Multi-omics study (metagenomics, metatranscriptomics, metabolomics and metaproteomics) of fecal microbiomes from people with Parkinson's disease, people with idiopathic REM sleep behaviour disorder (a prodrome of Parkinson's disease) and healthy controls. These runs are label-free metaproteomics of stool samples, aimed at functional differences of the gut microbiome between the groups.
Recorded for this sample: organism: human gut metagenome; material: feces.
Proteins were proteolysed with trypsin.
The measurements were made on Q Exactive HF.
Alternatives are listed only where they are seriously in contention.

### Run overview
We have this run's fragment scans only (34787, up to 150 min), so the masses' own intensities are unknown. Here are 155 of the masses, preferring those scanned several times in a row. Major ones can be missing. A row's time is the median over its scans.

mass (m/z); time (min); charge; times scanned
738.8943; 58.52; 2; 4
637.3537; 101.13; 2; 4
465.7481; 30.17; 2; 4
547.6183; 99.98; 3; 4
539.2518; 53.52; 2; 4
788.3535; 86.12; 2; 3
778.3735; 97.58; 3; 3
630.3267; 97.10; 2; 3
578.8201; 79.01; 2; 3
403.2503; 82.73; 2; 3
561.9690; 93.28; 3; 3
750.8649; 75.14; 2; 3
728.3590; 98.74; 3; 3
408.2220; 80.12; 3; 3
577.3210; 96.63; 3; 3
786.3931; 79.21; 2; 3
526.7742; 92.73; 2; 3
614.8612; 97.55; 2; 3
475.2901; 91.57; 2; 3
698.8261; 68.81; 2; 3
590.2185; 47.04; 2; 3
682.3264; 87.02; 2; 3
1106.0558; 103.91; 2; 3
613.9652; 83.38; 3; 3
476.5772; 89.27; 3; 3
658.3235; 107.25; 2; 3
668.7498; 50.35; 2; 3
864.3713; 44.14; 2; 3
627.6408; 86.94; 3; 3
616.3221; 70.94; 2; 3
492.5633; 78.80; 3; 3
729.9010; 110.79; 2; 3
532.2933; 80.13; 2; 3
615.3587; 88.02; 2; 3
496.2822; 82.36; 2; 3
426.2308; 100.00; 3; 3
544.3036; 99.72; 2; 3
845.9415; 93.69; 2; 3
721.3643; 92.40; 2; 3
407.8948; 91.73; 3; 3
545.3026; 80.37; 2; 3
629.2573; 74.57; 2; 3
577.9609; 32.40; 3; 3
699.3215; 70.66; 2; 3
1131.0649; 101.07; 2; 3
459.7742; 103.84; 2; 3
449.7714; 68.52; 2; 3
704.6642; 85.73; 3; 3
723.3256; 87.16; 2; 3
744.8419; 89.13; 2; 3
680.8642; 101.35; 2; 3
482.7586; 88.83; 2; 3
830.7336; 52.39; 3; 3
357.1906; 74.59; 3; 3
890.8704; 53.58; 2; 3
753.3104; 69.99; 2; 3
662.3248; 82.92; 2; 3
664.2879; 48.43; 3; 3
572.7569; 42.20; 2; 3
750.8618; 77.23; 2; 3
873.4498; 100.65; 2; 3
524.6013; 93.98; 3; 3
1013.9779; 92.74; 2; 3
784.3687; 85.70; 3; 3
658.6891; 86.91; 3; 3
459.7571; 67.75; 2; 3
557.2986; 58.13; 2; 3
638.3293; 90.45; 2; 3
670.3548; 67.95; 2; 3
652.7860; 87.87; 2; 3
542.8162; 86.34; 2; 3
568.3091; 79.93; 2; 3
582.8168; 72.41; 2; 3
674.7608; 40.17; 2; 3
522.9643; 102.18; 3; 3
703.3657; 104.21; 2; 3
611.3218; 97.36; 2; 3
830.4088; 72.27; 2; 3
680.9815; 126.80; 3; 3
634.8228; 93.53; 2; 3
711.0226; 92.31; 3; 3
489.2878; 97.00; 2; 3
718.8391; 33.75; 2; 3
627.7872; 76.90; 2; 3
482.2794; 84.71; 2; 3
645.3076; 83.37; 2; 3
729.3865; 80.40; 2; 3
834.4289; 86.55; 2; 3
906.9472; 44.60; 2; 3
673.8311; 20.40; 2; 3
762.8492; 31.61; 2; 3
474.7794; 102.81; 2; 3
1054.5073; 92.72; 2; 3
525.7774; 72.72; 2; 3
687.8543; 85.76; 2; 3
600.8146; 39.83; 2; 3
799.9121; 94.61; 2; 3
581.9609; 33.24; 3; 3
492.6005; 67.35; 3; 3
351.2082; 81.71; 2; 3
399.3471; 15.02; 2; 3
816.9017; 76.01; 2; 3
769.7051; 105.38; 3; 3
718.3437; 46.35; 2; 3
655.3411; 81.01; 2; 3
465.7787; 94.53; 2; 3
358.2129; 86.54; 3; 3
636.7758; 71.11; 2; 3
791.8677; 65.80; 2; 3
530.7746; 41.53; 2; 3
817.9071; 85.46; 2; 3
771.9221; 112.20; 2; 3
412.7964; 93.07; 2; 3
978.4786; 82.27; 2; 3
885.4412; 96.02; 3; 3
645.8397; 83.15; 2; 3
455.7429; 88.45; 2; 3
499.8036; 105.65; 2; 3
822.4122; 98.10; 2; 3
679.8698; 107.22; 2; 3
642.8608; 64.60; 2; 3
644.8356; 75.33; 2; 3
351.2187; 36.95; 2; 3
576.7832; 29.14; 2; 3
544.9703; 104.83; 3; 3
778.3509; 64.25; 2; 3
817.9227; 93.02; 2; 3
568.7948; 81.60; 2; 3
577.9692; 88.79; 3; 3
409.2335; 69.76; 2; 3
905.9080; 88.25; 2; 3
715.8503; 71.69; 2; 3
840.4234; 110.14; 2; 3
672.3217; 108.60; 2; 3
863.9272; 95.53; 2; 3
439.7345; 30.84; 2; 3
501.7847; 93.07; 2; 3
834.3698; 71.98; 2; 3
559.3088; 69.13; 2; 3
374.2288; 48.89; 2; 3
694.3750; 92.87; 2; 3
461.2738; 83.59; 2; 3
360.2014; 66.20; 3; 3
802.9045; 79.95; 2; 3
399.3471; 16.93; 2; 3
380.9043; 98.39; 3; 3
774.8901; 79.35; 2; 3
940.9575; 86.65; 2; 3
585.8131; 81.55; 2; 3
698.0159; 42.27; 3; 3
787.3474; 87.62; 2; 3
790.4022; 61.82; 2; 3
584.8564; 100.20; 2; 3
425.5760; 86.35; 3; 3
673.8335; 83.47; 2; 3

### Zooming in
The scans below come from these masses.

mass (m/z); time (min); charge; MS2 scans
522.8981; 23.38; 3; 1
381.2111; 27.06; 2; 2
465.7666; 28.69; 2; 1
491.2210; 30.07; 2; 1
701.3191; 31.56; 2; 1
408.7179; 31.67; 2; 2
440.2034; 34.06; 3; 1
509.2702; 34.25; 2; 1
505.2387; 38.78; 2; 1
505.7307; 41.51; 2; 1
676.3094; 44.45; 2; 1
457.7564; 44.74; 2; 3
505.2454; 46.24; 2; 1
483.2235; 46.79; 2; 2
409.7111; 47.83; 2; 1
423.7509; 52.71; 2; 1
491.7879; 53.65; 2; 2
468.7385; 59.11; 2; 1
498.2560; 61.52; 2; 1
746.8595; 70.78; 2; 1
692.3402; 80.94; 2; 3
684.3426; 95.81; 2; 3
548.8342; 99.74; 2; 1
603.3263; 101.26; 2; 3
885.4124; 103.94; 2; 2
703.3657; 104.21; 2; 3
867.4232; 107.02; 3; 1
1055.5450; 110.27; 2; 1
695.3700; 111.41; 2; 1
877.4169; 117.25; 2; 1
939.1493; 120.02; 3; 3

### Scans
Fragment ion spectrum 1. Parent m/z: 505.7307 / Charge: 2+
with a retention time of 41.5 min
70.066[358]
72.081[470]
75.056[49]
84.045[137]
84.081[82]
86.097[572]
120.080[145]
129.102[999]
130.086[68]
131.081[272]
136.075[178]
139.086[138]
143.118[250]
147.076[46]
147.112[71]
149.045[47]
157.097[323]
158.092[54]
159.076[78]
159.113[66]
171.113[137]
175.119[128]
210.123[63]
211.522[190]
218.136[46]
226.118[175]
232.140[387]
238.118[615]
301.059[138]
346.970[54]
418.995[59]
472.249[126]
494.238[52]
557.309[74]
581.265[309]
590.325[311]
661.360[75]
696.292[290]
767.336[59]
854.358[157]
Call: GVSAN(deam)SFDGR
Estimated confidence: 99%
Identified fragments: Imm-V (72.08), Imm-F (120.08), a2 (129.10), int SA-CO (131.08), b2-H2O (139.09), b2 (157.10), y1-NH3 (158.09), int SA (159.08), y1 (175.12), b3-H2O (226.12), y2 (232.14), y4 (494.24), y5 (581.27), y6 (696.29), y7 (767.34), y8 (854.36)

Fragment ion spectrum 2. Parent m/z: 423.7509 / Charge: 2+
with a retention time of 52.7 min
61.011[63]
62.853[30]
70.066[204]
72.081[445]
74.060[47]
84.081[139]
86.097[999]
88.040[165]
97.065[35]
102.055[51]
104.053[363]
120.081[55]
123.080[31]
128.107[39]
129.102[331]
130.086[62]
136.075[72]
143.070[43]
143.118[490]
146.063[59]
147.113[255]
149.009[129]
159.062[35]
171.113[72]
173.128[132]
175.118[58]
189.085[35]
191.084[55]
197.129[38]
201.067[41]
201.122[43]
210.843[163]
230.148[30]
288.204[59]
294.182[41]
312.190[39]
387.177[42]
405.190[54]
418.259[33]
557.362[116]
Call: unassigned

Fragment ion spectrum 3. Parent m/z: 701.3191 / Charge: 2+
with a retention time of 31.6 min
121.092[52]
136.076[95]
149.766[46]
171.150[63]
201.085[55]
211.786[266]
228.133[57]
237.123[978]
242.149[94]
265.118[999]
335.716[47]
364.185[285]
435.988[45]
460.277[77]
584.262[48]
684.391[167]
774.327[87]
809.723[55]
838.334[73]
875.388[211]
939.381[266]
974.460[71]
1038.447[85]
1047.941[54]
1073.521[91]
Call: TYVVTGNM(ox)GSNDK
Estimated confidence: 90%
Identified fragments: Imm-Y (136.08), a2 (237.12), b2 (265.12), b3 (364.19), y8-CH4SO (774.33), y8 (838.33), y9-CH4SO (875.39), y9 (939.38), y10-CH4SO (974.46), y10 (1038.45), y11-CH4SO (1073.52)

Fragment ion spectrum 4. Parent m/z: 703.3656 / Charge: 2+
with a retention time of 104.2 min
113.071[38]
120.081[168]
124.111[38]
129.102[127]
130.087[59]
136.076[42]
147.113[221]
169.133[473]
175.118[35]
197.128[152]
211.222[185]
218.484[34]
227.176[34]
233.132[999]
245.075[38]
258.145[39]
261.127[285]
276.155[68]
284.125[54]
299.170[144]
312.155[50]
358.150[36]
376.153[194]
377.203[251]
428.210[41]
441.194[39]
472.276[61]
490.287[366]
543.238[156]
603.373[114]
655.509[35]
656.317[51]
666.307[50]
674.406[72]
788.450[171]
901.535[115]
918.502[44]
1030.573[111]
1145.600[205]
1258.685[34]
Call: M(ox)LDELNAILTEK
Estimated confidence: 99%
Identified fragments: y1-H2O (129.10), y1-NH3 (130.09), y1 (147.11), b2-CH4SO (197.13), int IL (227.18), a2 (233.13), int DE (245.08), y2-H2O (258.15), b2 (261.13), y2 (276.16), int LNA (299.17), b3-CH4SO (312.16), b3 (376.15), y3 (377.20), int ELNA (428.21), b4-CH4SO (441.19), y4-H2O (472.28), y4 (490.29), y5 (603.37), y6 (674.41), y7 (788.45), y8 (901.54), y9 (1030.57), y10 (1145.60), y11 (1258.69)

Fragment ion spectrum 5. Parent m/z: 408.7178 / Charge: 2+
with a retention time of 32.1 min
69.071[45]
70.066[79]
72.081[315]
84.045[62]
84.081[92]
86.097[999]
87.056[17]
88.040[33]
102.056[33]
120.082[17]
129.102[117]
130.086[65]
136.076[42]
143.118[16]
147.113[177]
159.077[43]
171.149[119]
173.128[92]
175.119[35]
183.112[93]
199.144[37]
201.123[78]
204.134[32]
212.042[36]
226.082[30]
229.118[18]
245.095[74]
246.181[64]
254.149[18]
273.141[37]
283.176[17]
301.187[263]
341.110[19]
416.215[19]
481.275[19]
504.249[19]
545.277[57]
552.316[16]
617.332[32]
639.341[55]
Call: ISAPM(ox)PGK
Estimated confidence: 99%
Identified fragments: Imm-P (70.07), Imm-K-NH3 (84.08), Imm-L/I (86.10), y1-H2O (129.10), y1-NH3 (130.09), y1 (147.11), int SA (159.08), a2 (173.13), b2-H2O (183.11), b2 (201.12), y2 (204.13), int PM(ox) (245.10), b3-H2O (254.15), y5^2+ (273.14), y3-H2O (283.18), y3 (301.19), y5-CH4SO (481.28), y5 (545.28), y6-CH4SO (552.32), y7-CH4SO (639.34)

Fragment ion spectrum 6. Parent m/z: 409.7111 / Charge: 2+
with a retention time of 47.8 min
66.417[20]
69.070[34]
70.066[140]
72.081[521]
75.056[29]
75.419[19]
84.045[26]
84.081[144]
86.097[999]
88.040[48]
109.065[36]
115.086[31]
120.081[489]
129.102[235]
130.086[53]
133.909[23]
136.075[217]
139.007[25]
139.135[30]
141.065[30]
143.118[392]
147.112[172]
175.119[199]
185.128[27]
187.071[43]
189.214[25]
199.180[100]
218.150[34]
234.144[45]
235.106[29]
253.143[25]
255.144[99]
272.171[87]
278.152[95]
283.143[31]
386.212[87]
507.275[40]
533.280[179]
Call: no confident match

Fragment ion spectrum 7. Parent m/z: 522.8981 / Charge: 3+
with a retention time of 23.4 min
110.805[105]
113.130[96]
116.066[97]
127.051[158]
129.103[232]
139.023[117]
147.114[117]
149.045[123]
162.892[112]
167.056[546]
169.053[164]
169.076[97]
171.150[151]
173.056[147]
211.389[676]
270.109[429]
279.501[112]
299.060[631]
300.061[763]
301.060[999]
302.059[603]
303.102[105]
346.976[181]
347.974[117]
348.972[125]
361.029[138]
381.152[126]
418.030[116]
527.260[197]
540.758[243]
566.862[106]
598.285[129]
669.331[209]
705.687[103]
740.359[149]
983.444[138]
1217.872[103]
Call: GDQGEPGDAAAAGHDAK
Estimated confidence: 99%
Identified fragments: y1-H2O (129.10), y1 (147.11), b2 (173.06), y5 (527.26), y12^2+ (540.76), y6 (598.29), y7 (669.33), y8 (740.36), y11 (983.44)

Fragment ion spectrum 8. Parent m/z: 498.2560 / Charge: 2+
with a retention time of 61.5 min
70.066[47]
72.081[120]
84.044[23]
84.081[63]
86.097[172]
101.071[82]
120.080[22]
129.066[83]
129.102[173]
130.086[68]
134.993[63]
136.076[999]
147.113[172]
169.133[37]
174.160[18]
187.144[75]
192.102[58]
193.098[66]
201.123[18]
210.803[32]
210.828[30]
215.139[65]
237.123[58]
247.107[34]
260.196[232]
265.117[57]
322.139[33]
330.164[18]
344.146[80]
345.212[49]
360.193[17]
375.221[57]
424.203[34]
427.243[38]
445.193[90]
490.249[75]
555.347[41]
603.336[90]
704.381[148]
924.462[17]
Call: AGYTLDDIK
Estimated confidence: 99%
Identified fragments: Imm-K-NH3 (84.08), Imm-L/I (86.10), a2 (101.07), b2 (129.07), y1-H2O (129.10), y1-NH3 (130.09), Imm-Y (136.08), y1 (147.11), int TL-CO (187.14), int TL (215.14), int YT-CO (237.12), int YT-H2O (247.11), y2 (260.20), int YT (265.12), int GYT (322.14), int TLD (330.16), int LDD (344.15), y3 (375.22), int TLDD (445.19), y4 (490.25), y5 (603.34), y6 (704.38), y8 (924.46)

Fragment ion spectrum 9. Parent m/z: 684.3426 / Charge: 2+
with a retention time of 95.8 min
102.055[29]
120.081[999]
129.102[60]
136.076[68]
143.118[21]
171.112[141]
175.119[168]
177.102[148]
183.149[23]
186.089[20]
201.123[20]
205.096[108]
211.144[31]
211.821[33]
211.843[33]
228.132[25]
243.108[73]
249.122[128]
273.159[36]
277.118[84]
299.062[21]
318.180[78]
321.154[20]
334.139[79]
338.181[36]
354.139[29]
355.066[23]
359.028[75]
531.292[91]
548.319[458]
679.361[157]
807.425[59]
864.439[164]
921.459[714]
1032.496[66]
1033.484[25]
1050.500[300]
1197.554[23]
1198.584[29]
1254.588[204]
Call: IGFEGGQMPLYR
Estimated confidence: 99%
Identified fragments: Imm-E (102.06), Imm-F (120.08), Imm-Y (136.08), a2 (143.12), b2 (171.11), y1 (175.12), int GF-CO (177.10), int PL-CO (183.15), int GQ (186.09), int GF (205.10), int PL (211.14), int GGQ (243.11), int FE-CO (249.12), int FE (277.12), b3 (318.18), y2-NH3 (321.15), int GFE (334.14), y2 (338.18), y4-NH3 (531.29), y4 (548.32), y5 (679.36), y6 (807.43), y7 (864.44), y8 (921.46), y9-H2O (1032.50), y9-NH3 (1033.48), y9 (1050.50), y10 (1197.55), y11 (1254.59)

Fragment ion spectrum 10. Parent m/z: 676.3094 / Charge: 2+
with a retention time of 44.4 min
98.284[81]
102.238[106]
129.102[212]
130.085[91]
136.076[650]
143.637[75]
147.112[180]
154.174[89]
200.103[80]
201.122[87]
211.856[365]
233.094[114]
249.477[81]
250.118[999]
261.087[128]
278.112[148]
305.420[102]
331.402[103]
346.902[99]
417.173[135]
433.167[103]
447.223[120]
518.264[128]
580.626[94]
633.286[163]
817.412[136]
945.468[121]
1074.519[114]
Call: NYEGAALDADNAK
Estimated confidence: 99%
Identified fragments: y1-H2O (129.10), y1-NH3 (130.09), Imm-Y (136.08), y1 (147.11), int GAA (200.10), y2-NH3 (201.12), a2 (250.12), b2-NH3 (261.09), b2 (278.11), y4 (447.22), y5 (518.26), y6 (633.29), y8 (817.41), y10 (945.47), y11 (1074.52)

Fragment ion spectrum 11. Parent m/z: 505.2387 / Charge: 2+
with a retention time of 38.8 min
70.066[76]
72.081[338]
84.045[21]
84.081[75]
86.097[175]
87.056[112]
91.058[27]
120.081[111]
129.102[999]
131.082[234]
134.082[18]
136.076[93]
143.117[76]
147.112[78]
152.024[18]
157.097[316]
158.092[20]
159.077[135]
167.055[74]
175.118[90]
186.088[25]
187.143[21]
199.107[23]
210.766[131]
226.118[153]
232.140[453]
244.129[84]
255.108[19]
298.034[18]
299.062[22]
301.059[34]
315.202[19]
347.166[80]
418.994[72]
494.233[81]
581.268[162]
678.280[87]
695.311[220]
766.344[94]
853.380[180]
Compared with scan 1, the neutral mass is about 0.98 Da lighter. The peaks in common include that scan's b2, y1, y2, y4 and y5. Shifted by that mass: scan 1's y6 to 695.31, y7 to 766.34, y8 to 853.38.
Call: GVSANSFDGR
Estimated confidence: 99%
Identified fragments: Imm-V (72.08), Imm-N (87.06), Imm-F (120.08), a2 (129.10), int SA-CO (131.08), b2 (157.10), y1-NH3 (158.09), int SA (159.08), y1 (175.12), int AN (186.09), b3-H2O (226.12), y2 (232.14), b3 (244.13), y3 (347.17), y4 (494.23), y5 (581.27), y6-NH3 (678.28), y6 (695.31), y7 (766.34), y8 (853.38)

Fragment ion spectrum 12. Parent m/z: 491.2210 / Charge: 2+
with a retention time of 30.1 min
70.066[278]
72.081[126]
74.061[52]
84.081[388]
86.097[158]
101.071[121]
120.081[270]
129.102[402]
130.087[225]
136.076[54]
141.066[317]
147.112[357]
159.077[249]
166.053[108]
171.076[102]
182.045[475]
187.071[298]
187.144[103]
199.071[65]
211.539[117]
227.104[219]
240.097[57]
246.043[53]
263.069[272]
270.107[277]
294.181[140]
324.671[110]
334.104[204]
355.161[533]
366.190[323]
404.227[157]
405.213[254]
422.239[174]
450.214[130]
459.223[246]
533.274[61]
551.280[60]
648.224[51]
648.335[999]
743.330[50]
Call: ADM(ox)PEQFK
Estimated confidence: 99%
Identified fragments: Imm-P (70.07), Imm-K-NH3 (84.08), Imm-Q (101.07), Imm-F (120.08), y1-H2O (129.10), y1-NH3 (130.09), y1 (147.11), a2 (159.08), b2 (187.07), int PE (227.10), int DM(ox) (263.07), b3-CH4SO (270.11), y2 (294.18), y5^2+ (324.67), b3 (334.10), int PEQ (355.16), y3-H2O (404.23), y3-NH3 (405.21), y3 (422.24), precursor-CH4SO^2+ (459.22), y4-H2O (533.27), y4 (551.28), y5 (648.34)

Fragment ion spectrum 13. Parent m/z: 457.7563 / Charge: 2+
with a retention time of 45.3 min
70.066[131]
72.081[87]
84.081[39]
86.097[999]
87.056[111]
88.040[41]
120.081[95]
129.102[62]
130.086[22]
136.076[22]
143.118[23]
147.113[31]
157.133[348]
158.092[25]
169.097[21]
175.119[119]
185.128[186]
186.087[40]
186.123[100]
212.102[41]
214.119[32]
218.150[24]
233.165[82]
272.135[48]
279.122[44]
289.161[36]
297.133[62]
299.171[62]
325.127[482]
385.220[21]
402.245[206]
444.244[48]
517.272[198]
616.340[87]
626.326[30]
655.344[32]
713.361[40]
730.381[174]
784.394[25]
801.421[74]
Call: LANVDLNR
Estimated confidence: 99%
Identified fragments: Imm-V (72.08), Imm-L/I (86.10), Imm-N (87.06), Imm-D (88.04), a2 (157.13), y1-NH3 (158.09), y1 (175.12), b2 (185.13), int AN (186.09), int NV-CO (186.12), int NV (214.12), y2-NH3 (272.14), y2 (289.16), b3 (299.17), y3-NH3 (385.22), y3 (402.25), y4 (517.27), y5 (616.34), y6-NH3 (713.36), y6 (730.38), y7-NH3 (784.39), y7 (801.42)

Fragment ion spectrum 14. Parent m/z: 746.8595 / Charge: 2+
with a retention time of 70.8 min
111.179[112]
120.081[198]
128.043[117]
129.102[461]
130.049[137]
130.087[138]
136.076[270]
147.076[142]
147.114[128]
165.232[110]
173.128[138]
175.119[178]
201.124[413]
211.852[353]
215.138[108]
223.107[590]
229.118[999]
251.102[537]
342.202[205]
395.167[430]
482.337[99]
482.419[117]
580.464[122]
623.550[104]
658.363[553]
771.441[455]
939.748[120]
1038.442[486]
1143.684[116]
Call: none found

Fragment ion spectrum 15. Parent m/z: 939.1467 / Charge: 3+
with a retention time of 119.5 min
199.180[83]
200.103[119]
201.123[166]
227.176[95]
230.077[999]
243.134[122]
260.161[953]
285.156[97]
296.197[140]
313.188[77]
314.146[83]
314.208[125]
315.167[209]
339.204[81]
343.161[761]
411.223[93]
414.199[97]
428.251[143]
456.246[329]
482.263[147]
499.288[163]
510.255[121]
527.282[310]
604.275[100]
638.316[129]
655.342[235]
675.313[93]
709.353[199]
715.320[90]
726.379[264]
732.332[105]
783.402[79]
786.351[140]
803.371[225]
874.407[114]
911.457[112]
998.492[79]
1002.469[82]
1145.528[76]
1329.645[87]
Call: NN(deam)ILAQAGQSM(ox)LAQANQSTQGVLSLLQ
Estimated confidence: 80%
Lower-ranked matches: N(deam)NILAQAGQSM(ox)LAQANQSTQGVLSLLQ - 10%
The site of the modification is ambiguous.
Identified fragments for the first candidate: int IL-CO (199.18), int AQ (200.10), int LS (201.12), int IL (227.18), b2 (230.08), y2-NH3 (243.13), y2 (260.16), int QGV (285.16), int LSL-H2O (296.20), int LAQ (313.19), int QAN (314.15), int LSL (314.21), a3 (315.17), b3 (343.16), a4 (428.25), b4 (456.25), a5 (499.29), b5-NH3 (510.26), b5 (527.28), b6-NH3 (638.32), b6 (655.34), b7-NH3 (709.35), b7 (726.38), b8 (783.40), b9 (911.46), b10 (998.49), b11 (1145.53), b13 (1329.65)

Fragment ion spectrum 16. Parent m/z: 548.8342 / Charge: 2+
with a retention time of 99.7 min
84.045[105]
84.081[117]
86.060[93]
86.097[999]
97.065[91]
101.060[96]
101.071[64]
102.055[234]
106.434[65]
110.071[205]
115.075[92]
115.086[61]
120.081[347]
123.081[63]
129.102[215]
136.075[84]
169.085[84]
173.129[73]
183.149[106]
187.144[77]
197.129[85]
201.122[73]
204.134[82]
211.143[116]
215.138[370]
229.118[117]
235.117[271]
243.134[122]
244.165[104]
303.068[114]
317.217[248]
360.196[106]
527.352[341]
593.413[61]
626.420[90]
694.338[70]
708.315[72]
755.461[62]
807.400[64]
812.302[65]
Call: ELVEVPIIGK
Estimated confidence: 99%
Identified fragments: Imm-E-H2O (84.05), Imm-K-NH3 (84.08), Imm-L/I (86.10), a1 (102.06), y1-H2O (129.10), int PI-CO (183.15), int VP (197.13), int VE-CO (201.12), y2 (204.13), int PI (211.14), a2 (215.14), int VE (229.12), b2 (243.13), y3 (317.22), y5 (527.35), y6 (626.42), y7 (755.46)

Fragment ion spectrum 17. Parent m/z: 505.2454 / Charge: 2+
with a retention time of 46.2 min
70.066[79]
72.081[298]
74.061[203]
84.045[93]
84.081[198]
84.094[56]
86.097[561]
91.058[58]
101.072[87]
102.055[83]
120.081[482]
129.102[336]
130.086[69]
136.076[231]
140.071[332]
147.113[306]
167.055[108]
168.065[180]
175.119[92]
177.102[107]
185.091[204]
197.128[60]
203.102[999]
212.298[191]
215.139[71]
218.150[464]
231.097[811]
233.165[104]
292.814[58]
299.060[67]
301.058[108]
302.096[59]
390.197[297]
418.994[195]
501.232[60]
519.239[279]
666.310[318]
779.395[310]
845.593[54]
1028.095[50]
Call: TELFEGDAK
Estimated confidence: 99%
Identified fragments: a1 (74.06), Imm-E-H2O (84.05), Imm-K-NH3 (84.08), Imm-L/I (86.10), Imm-E (102.06), Imm-F (120.08), y1-H2O (129.10), y1-NH3 (130.09), y1 (147.11), a2 (203.10), y2 (218.15), b2 (231.10), int EGD (302.10), y4 (390.20), y5-H2O (501.23), y5 (519.24), y6 (666.31), y7 (779.40)

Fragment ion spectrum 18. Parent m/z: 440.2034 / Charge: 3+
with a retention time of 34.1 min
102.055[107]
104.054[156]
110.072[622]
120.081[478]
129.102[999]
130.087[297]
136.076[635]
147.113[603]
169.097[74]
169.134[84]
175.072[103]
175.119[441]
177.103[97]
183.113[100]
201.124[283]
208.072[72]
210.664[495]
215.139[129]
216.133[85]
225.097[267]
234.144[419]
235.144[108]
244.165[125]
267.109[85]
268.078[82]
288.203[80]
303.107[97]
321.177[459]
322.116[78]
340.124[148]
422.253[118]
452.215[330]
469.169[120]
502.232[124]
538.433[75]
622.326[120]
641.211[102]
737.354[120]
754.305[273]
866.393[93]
Call: not identified

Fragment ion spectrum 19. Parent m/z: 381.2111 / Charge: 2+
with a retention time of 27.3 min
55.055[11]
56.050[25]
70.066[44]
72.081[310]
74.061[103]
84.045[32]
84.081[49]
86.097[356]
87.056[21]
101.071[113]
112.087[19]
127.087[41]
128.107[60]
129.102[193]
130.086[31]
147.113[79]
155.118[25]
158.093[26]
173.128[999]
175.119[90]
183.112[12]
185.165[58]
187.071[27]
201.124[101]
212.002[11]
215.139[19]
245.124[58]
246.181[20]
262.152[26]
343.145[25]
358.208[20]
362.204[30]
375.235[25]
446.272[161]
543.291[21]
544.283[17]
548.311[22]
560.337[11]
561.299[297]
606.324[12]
Call: TVDALSR
Estimated confidence: 99%
Identified fragments: Imm-V (72.08), a1 (74.06), Imm-L/I (86.10), Imm-R-NH3 (112.09), y1-NH3 (158.09), a2 (173.13), y1 (175.12), b2-H2O (183.11), int DA (187.07), b2 (201.12), y2-NH3 (245.12), y2 (262.15), y3-NH3 (358.21), y3 (375.24), y4 (446.27), y5-H2O (543.29), y5 (561.30)

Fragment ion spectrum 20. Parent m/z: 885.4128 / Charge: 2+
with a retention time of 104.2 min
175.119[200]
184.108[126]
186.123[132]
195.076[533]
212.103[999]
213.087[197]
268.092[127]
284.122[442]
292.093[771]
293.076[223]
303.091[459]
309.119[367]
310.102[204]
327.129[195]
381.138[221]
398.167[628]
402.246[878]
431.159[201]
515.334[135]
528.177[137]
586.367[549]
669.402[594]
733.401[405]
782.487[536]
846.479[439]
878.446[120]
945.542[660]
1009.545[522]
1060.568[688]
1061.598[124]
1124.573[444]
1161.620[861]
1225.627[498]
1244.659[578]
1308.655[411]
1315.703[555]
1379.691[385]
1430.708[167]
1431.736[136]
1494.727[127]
Call: NPDAM(ox)TDYLM(ox)AIVGAR
Estimated confidence: 99%
Identified fragments: y1 (175.12), a2 (184.11), b2-NH3 (195.08), b2 (212.10), int PD (213.09), int PDA (284.12), b3-H2O (309.12), b3-NH3 (310.10), b3 (327.13), b4-NH3 (381.14), b4 (398.17), y4 (402.25), int PDAM(ox) (431.16), y5 (515.33), b5-NH3 (528.18), y6 (586.37), y7-CH4SO (669.40), y7 (733.40), y8-CH4SO (782.49), y8 (846.48), y9-CH4SO (945.54), y9 (1009.55), y10-CH4SO (1060.57), y10 (1124.57), y11-CH4SO (1161.62), y11 (1225.63), y12-CH4SO (1308.66), y13-CH4SO (1379.69), y14-CH4SO (1494.73)

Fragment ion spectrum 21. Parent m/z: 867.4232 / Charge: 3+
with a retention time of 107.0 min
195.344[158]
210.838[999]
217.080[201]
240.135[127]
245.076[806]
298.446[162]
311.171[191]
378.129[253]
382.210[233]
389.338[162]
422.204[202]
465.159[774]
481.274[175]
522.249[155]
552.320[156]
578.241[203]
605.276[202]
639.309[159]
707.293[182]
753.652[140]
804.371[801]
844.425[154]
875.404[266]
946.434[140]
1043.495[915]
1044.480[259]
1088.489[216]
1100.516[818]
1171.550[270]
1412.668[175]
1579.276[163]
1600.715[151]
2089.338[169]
Call: DEYGIEPAAAAVAVAAGPAAGGAAAAEEK via the M+2 peak
Estimated confidence: 80%
Identified fragments: a2 (217.08), int PAA (240.14), b2 (245.08), int PAAA (311.17), int PAAAA (382.21), b4 (465.16), int PAAAAV (481.27), b5 (578.24), b6 (707.29), b7 (804.37), b8 (875.40), b9 (946.43), b11 (1088.49)

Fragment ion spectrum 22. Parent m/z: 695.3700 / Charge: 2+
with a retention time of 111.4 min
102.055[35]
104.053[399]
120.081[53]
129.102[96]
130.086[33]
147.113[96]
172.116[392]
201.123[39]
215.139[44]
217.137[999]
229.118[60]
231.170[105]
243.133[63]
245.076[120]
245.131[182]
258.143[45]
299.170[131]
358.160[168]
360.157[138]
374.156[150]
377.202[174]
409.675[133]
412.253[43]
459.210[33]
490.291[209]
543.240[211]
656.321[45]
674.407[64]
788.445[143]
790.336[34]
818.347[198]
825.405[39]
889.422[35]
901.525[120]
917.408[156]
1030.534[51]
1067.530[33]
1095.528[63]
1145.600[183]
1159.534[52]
Relative to scan 4, the neutral mass is about 15.99 Da lighter. The peaks in common include scan 4's y1, y3, y4, y6, y7, y8 and y10. Moved by the same mass: that scan's b2 to 245.13, b3 to 360.16.
Call: MLDELNAILTEK
Estimated confidence: 99%
Identified fragments: Imm-E (102.06), Imm-M (104.05), y1-H2O (129.10), y1-NH3 (130.09), y1 (147.11), int LD-CO (201.12), int LT (215.14), a2 (217.14), int LD (229.12), int EL (243.13), int DE (245.08), b2 (245.13), y2-H2O (258.14), int LNA (299.17), int LDE (358.16), b3 (360.16), y3 (377.20), int LNAI (412.25), y4 (490.29), y6 (674.41), y7 (788.45), y8 (901.53), y10 (1145.60)

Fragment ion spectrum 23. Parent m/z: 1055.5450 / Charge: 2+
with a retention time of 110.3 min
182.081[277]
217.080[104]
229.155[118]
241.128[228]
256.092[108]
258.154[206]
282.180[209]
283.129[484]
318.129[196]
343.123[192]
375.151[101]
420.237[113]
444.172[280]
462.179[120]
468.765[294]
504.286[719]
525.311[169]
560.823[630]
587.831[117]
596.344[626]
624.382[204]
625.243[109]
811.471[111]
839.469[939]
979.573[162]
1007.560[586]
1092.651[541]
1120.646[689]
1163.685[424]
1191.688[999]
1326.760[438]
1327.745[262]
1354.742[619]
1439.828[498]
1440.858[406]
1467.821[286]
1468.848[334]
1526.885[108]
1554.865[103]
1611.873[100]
Call: TRPVAVTNPALAYLSGSETY
Estimated confidence: 99%
Identified fragments: y1 (182.08), int SE (217.08), b2-NH3 (241.13), b2 (258.15), int PAL (282.18), y2 (283.13), int SET (318.13), int GSET (375.15), b10^2+ (504.29), b5 (525.31), b11^2+ (560.82), b12-NH3^2+ (587.83), b12^2+ (596.34), b6 (624.38), y6-H2O (625.24), a8 (811.47), b8 (839.47), a10 (979.57), b10 (1007.56), a11 (1092.65), b11 (1120.65), a12 (1163.69), b12 (1191.69), a13 (1326.76), a13 13C (1327.75), b13 (1354.74), a14 (1439.83), b14 (1467.82), b14 13C (1468.85), b15 (1554.87), b16 (1611.87)

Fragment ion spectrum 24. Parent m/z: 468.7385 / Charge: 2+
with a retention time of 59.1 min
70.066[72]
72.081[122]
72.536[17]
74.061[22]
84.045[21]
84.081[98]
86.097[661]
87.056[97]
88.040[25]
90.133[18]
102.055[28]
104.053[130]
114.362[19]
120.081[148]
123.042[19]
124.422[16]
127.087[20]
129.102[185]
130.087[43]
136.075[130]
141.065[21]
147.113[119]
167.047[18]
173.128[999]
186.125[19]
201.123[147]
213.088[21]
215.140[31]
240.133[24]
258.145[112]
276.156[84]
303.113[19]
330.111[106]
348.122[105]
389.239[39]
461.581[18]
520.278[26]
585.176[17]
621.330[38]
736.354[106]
Call: SLDTMLEK
Estimated confidence: 99%
Identified fragments: Imm-T (74.06), Imm-E-H2O (84.05), Imm-K-NH3 (84.08), Imm-L/I (86.10), Imm-D (88.04), Imm-E (102.06), Imm-M (104.05), y1-H2O (129.10), y1-NH3 (130.09), y1 (147.11), a2 (173.13), b2 (201.12), y2-H2O (258.15), y2 (276.16), int DTM-H2O (330.11), int DTM (348.12), y3 (389.24), y4 (520.28), y5 (621.33), y6 (736.35)

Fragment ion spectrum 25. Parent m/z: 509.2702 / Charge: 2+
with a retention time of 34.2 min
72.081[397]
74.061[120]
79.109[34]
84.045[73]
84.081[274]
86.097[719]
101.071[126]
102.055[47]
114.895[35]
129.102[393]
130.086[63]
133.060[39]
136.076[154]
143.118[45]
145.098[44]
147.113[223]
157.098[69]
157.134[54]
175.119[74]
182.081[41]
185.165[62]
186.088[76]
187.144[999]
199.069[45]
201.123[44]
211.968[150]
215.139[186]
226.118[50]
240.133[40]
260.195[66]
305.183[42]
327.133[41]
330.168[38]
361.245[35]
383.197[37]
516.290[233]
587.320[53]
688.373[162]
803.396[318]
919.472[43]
Call: TLDTAGVANR
Estimated confidence: 99%
Identified fragments: Imm-V (72.08), a1 (74.06), Imm-L/I (86.10), int GV-CO (129.10), int GV (157.10), y1 (175.12), int AN (186.09), a2 (187.14), b2 (215.14), b3 (330.17), y5 (516.29), y6 (587.32), y7 (688.37), y8 (803.40)

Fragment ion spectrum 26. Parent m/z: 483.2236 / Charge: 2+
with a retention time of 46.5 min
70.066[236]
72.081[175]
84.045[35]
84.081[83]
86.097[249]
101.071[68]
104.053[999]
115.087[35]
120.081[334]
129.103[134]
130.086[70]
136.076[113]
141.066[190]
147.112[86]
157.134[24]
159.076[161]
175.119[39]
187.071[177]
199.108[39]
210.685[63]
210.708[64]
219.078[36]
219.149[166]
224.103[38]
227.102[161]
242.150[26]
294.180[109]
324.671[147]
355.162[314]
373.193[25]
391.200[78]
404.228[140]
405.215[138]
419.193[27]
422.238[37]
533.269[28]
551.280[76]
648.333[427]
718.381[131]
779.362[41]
Relative to scan 12, the neutral mass is about 15.99 Da lighter. Shared peaks include scan 12's b2, y1, y2, y3, y4, y5 and y5^2+.
Call: ADMPEQFK
Estimated confidence: 99%
Identified fragments: Imm-P (70.07), Imm-E-H2O (84.05), Imm-K-NH3 (84.08), Imm-Q (101.07), Imm-M (104.05), Imm-F (120.08), y1-H2O (129.10), y1-NH3 (130.09), y1 (147.11), a2 (159.08), b2 (187.07), int PE-CO (199.11), int PE (227.10), y2 (294.18), y5^2+ (324.67), int PEQ (355.16), y3-H2O (404.23), y3-NH3 (405.22), y3 (422.24), y4-H2O (533.27), y4 (551.28), y5 (648.33)

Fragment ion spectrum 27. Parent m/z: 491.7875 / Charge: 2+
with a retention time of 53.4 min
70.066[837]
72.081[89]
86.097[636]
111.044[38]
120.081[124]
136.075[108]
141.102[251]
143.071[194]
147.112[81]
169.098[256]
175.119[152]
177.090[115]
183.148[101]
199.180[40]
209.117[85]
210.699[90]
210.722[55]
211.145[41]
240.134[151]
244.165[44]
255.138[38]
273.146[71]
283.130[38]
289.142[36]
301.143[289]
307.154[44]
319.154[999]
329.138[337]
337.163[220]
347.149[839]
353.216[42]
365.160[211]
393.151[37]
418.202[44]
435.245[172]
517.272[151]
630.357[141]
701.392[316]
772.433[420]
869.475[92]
Call: IPAALVNER
Estimated confidence: 99%
Identified fragments: Imm-P (70.07), Imm-V (72.08), Imm-L/I (86.10), int PA-CO (141.10), int PA (169.10), y1 (175.12), a2 (183.15), b2 (211.15), int PAA (240.13), b4 (353.22), y3 (418.20), y8^2+ (435.25), y4 (517.27), y5 (630.36), y6 (701.39), y7 (772.43), y8 (869.48)

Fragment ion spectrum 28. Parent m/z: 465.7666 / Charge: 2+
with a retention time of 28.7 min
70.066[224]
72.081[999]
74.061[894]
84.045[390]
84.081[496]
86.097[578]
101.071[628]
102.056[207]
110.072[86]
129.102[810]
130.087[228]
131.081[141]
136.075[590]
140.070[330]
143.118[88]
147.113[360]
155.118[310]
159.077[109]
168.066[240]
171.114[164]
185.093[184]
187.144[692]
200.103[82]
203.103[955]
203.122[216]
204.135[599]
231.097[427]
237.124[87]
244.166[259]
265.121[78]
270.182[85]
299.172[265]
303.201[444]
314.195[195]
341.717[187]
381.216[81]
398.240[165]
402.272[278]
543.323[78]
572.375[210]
Call: TEQAVVVGK
Estimated confidence: 99%
Identified fragments: Imm-V (72.08), a1 (74.06), Imm-E-H2O (84.05), Imm-K-NH3 (84.08), Imm-Q (101.07), Imm-E (102.06), y1-H2O (129.10), y1-NH3 (130.09), int AV-CO (143.12), y1 (147.11), int AV (171.11), int QA (200.10), a2 (203.10), y2 (204.14), b2 (231.10), int AVV (270.18), int QAV (299.17), y3 (303.20), int QAVV (398.24), y4 (402.27), y6 (572.38)

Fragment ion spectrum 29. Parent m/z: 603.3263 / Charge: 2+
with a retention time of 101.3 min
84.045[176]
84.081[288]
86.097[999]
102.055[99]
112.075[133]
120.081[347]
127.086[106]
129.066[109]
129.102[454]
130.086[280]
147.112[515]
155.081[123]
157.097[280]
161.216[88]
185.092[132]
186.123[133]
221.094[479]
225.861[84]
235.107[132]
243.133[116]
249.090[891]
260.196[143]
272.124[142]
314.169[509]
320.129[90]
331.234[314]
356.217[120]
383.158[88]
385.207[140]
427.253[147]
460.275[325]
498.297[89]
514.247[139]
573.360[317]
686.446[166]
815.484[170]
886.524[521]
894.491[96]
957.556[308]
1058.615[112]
Call: M(ox)TAAEIIEAIK
Estimated confidence: 99%
Identified fragments: Imm-E-H2O (84.05), Imm-K-NH3 (84.08), Imm-L/I (86.10), Imm-E (102.06), y1-H2O (129.10), y1-NH3 (130.09), y1 (147.11), b2-CH4SO (185.09), a2 (221.09), int EI (243.13), b2 (249.09), y2 (260.20), int AAE (272.12), int AEI (314.17), b3 (320.13), y3 (331.23), int EII (356.22), int AAEI (385.21), int AEII (427.25), y4 (460.28), y5 (573.36), y6 (686.45), y7 (815.48), y8 (886.52), y9 (957.56), y10 (1058.62)

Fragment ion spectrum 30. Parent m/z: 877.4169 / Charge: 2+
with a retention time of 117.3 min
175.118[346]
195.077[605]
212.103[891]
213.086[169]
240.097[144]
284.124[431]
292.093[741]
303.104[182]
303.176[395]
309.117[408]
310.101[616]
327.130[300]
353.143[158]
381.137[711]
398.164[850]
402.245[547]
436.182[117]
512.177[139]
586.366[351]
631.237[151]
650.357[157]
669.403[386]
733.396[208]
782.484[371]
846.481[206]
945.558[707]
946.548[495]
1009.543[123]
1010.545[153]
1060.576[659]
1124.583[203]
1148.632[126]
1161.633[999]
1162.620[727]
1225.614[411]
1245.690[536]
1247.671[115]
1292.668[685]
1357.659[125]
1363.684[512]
Against scan 20, this peptide measures about 15.99 Da lighter. Recurring here: scan 20's y1, y4, y6, y7, y8, y9, y10 and y11.
Call: NPDAMTDYLM(ox)AIVGAR
Estimated confidence: 99%
Identified fragments: y1 (175.12), b2-NH3 (195.08), b2 (212.10), int PD (213.09), int PDA (284.12), y3 (303.18), b3-H2O (309.12), b3-NH3 (310.10), b3 (327.13), b4-NH3 (381.14), b4 (398.16), y4 (402.25), b5-NH3 (512.18), y6 (586.37), int PDAMTD (631.24), y7-CH4SO (669.40), y7 (733.40), y8-CH4SO (782.48), y8 (846.48), y9-CH4SO (945.56), y9-CH4SO 13C (946.55), y9 (1009.54), y9 13C (1010.55), y10-CH4SO (1060.58), y10 (1124.58), y11-CH4SO (1161.63), y11-CH4SO 13C (1162.62), y11 (1225.61), y12-CH4SO (1292.67), y13-CH4SO (1363.68)

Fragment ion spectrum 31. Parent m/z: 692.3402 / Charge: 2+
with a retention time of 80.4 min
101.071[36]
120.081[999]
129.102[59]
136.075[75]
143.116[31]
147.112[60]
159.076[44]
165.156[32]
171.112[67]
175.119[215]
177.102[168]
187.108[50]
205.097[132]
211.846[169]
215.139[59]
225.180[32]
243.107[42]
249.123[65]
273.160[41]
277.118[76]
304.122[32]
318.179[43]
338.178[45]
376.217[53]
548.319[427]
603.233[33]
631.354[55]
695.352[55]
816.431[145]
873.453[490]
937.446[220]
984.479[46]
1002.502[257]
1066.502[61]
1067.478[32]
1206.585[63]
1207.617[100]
Compared with scan 9, the neutral mass is about 16.00 Da heavier. Recurring here: scan 9's b2, b3, y1, y2 and y4. Moved by the same mass: scan 9's y5 to 695.35, y8 to 937.45, y9 to 1066.50.
Call: IGFEGGQM(ox)PLYR
Estimated confidence: 99%
Identified fragments: Imm-Q (101.07), Imm-F (120.08), Imm-Y (136.08), a2 (143.12), b2 (171.11), y1 (175.12), int GF-CO (177.10), int GF (205.10), int GGQ (243.11), int FE-CO (249.12), int FE (277.12), b3 (318.18), y2 (338.18), y4 (548.32), y5-CH4SO (631.35), y5 (695.35), y7-CH4SO (816.43), y8-CH4SO (873.45), y8 (937.45), y9-CH4SO (1002.50), y9 (1066.50), y11-CH4SO (1206.59)

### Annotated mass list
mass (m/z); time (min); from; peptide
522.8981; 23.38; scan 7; GDQGEPGDAAAAGHDAK
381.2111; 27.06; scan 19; TVDALSR
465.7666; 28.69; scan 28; TEQAVVVGK
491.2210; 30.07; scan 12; ADM(ox)PEQFK
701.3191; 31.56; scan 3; TYVVTGNM(ox)GSNDK
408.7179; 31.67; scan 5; ISAPM(ox)PGK
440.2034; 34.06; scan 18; unlabelled
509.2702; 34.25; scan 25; TLDTAGVANR
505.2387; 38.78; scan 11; GVSANSFDGR
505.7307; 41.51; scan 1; GVSAN(deam)SFDGR
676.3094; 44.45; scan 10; NYEGAALDADNAK
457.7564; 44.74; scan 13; LANVDLNR
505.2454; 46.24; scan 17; TELFEGDAK
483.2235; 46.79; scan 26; ADMPEQFK
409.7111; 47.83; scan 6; unlabelled
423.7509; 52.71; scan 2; unlabelled
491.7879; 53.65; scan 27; IPAALVNER
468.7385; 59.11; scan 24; SLDTMLEK
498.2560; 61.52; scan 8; AGYTLDDIK
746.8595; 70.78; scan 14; unlabelled
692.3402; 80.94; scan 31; IGFEGGQM(ox)PLYR
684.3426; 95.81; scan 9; IGFEGGQMPLYR
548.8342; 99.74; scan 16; ELVEVPIIGK
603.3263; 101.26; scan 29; M(ox)TAAEIIEAIK
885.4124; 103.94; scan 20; NPDAM(ox)TDYLM(ox)AIVGAR
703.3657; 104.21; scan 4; M(ox)LDELNAILTEK
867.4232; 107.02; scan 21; DEYGIEPAAAAVAVAAGPAAGGAAAAEEK via the M+2 peak (uncertain)
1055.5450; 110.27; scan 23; TRPVAVTNPALAYLSGSETY
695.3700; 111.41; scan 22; MLDELNAILTEK
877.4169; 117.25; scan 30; NPDAMTDYLM(ox)AIVGAR
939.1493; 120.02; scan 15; NN(deam)ILAQAGQSM(ox)LAQANQSTQGVLSLLQ (site uncertain)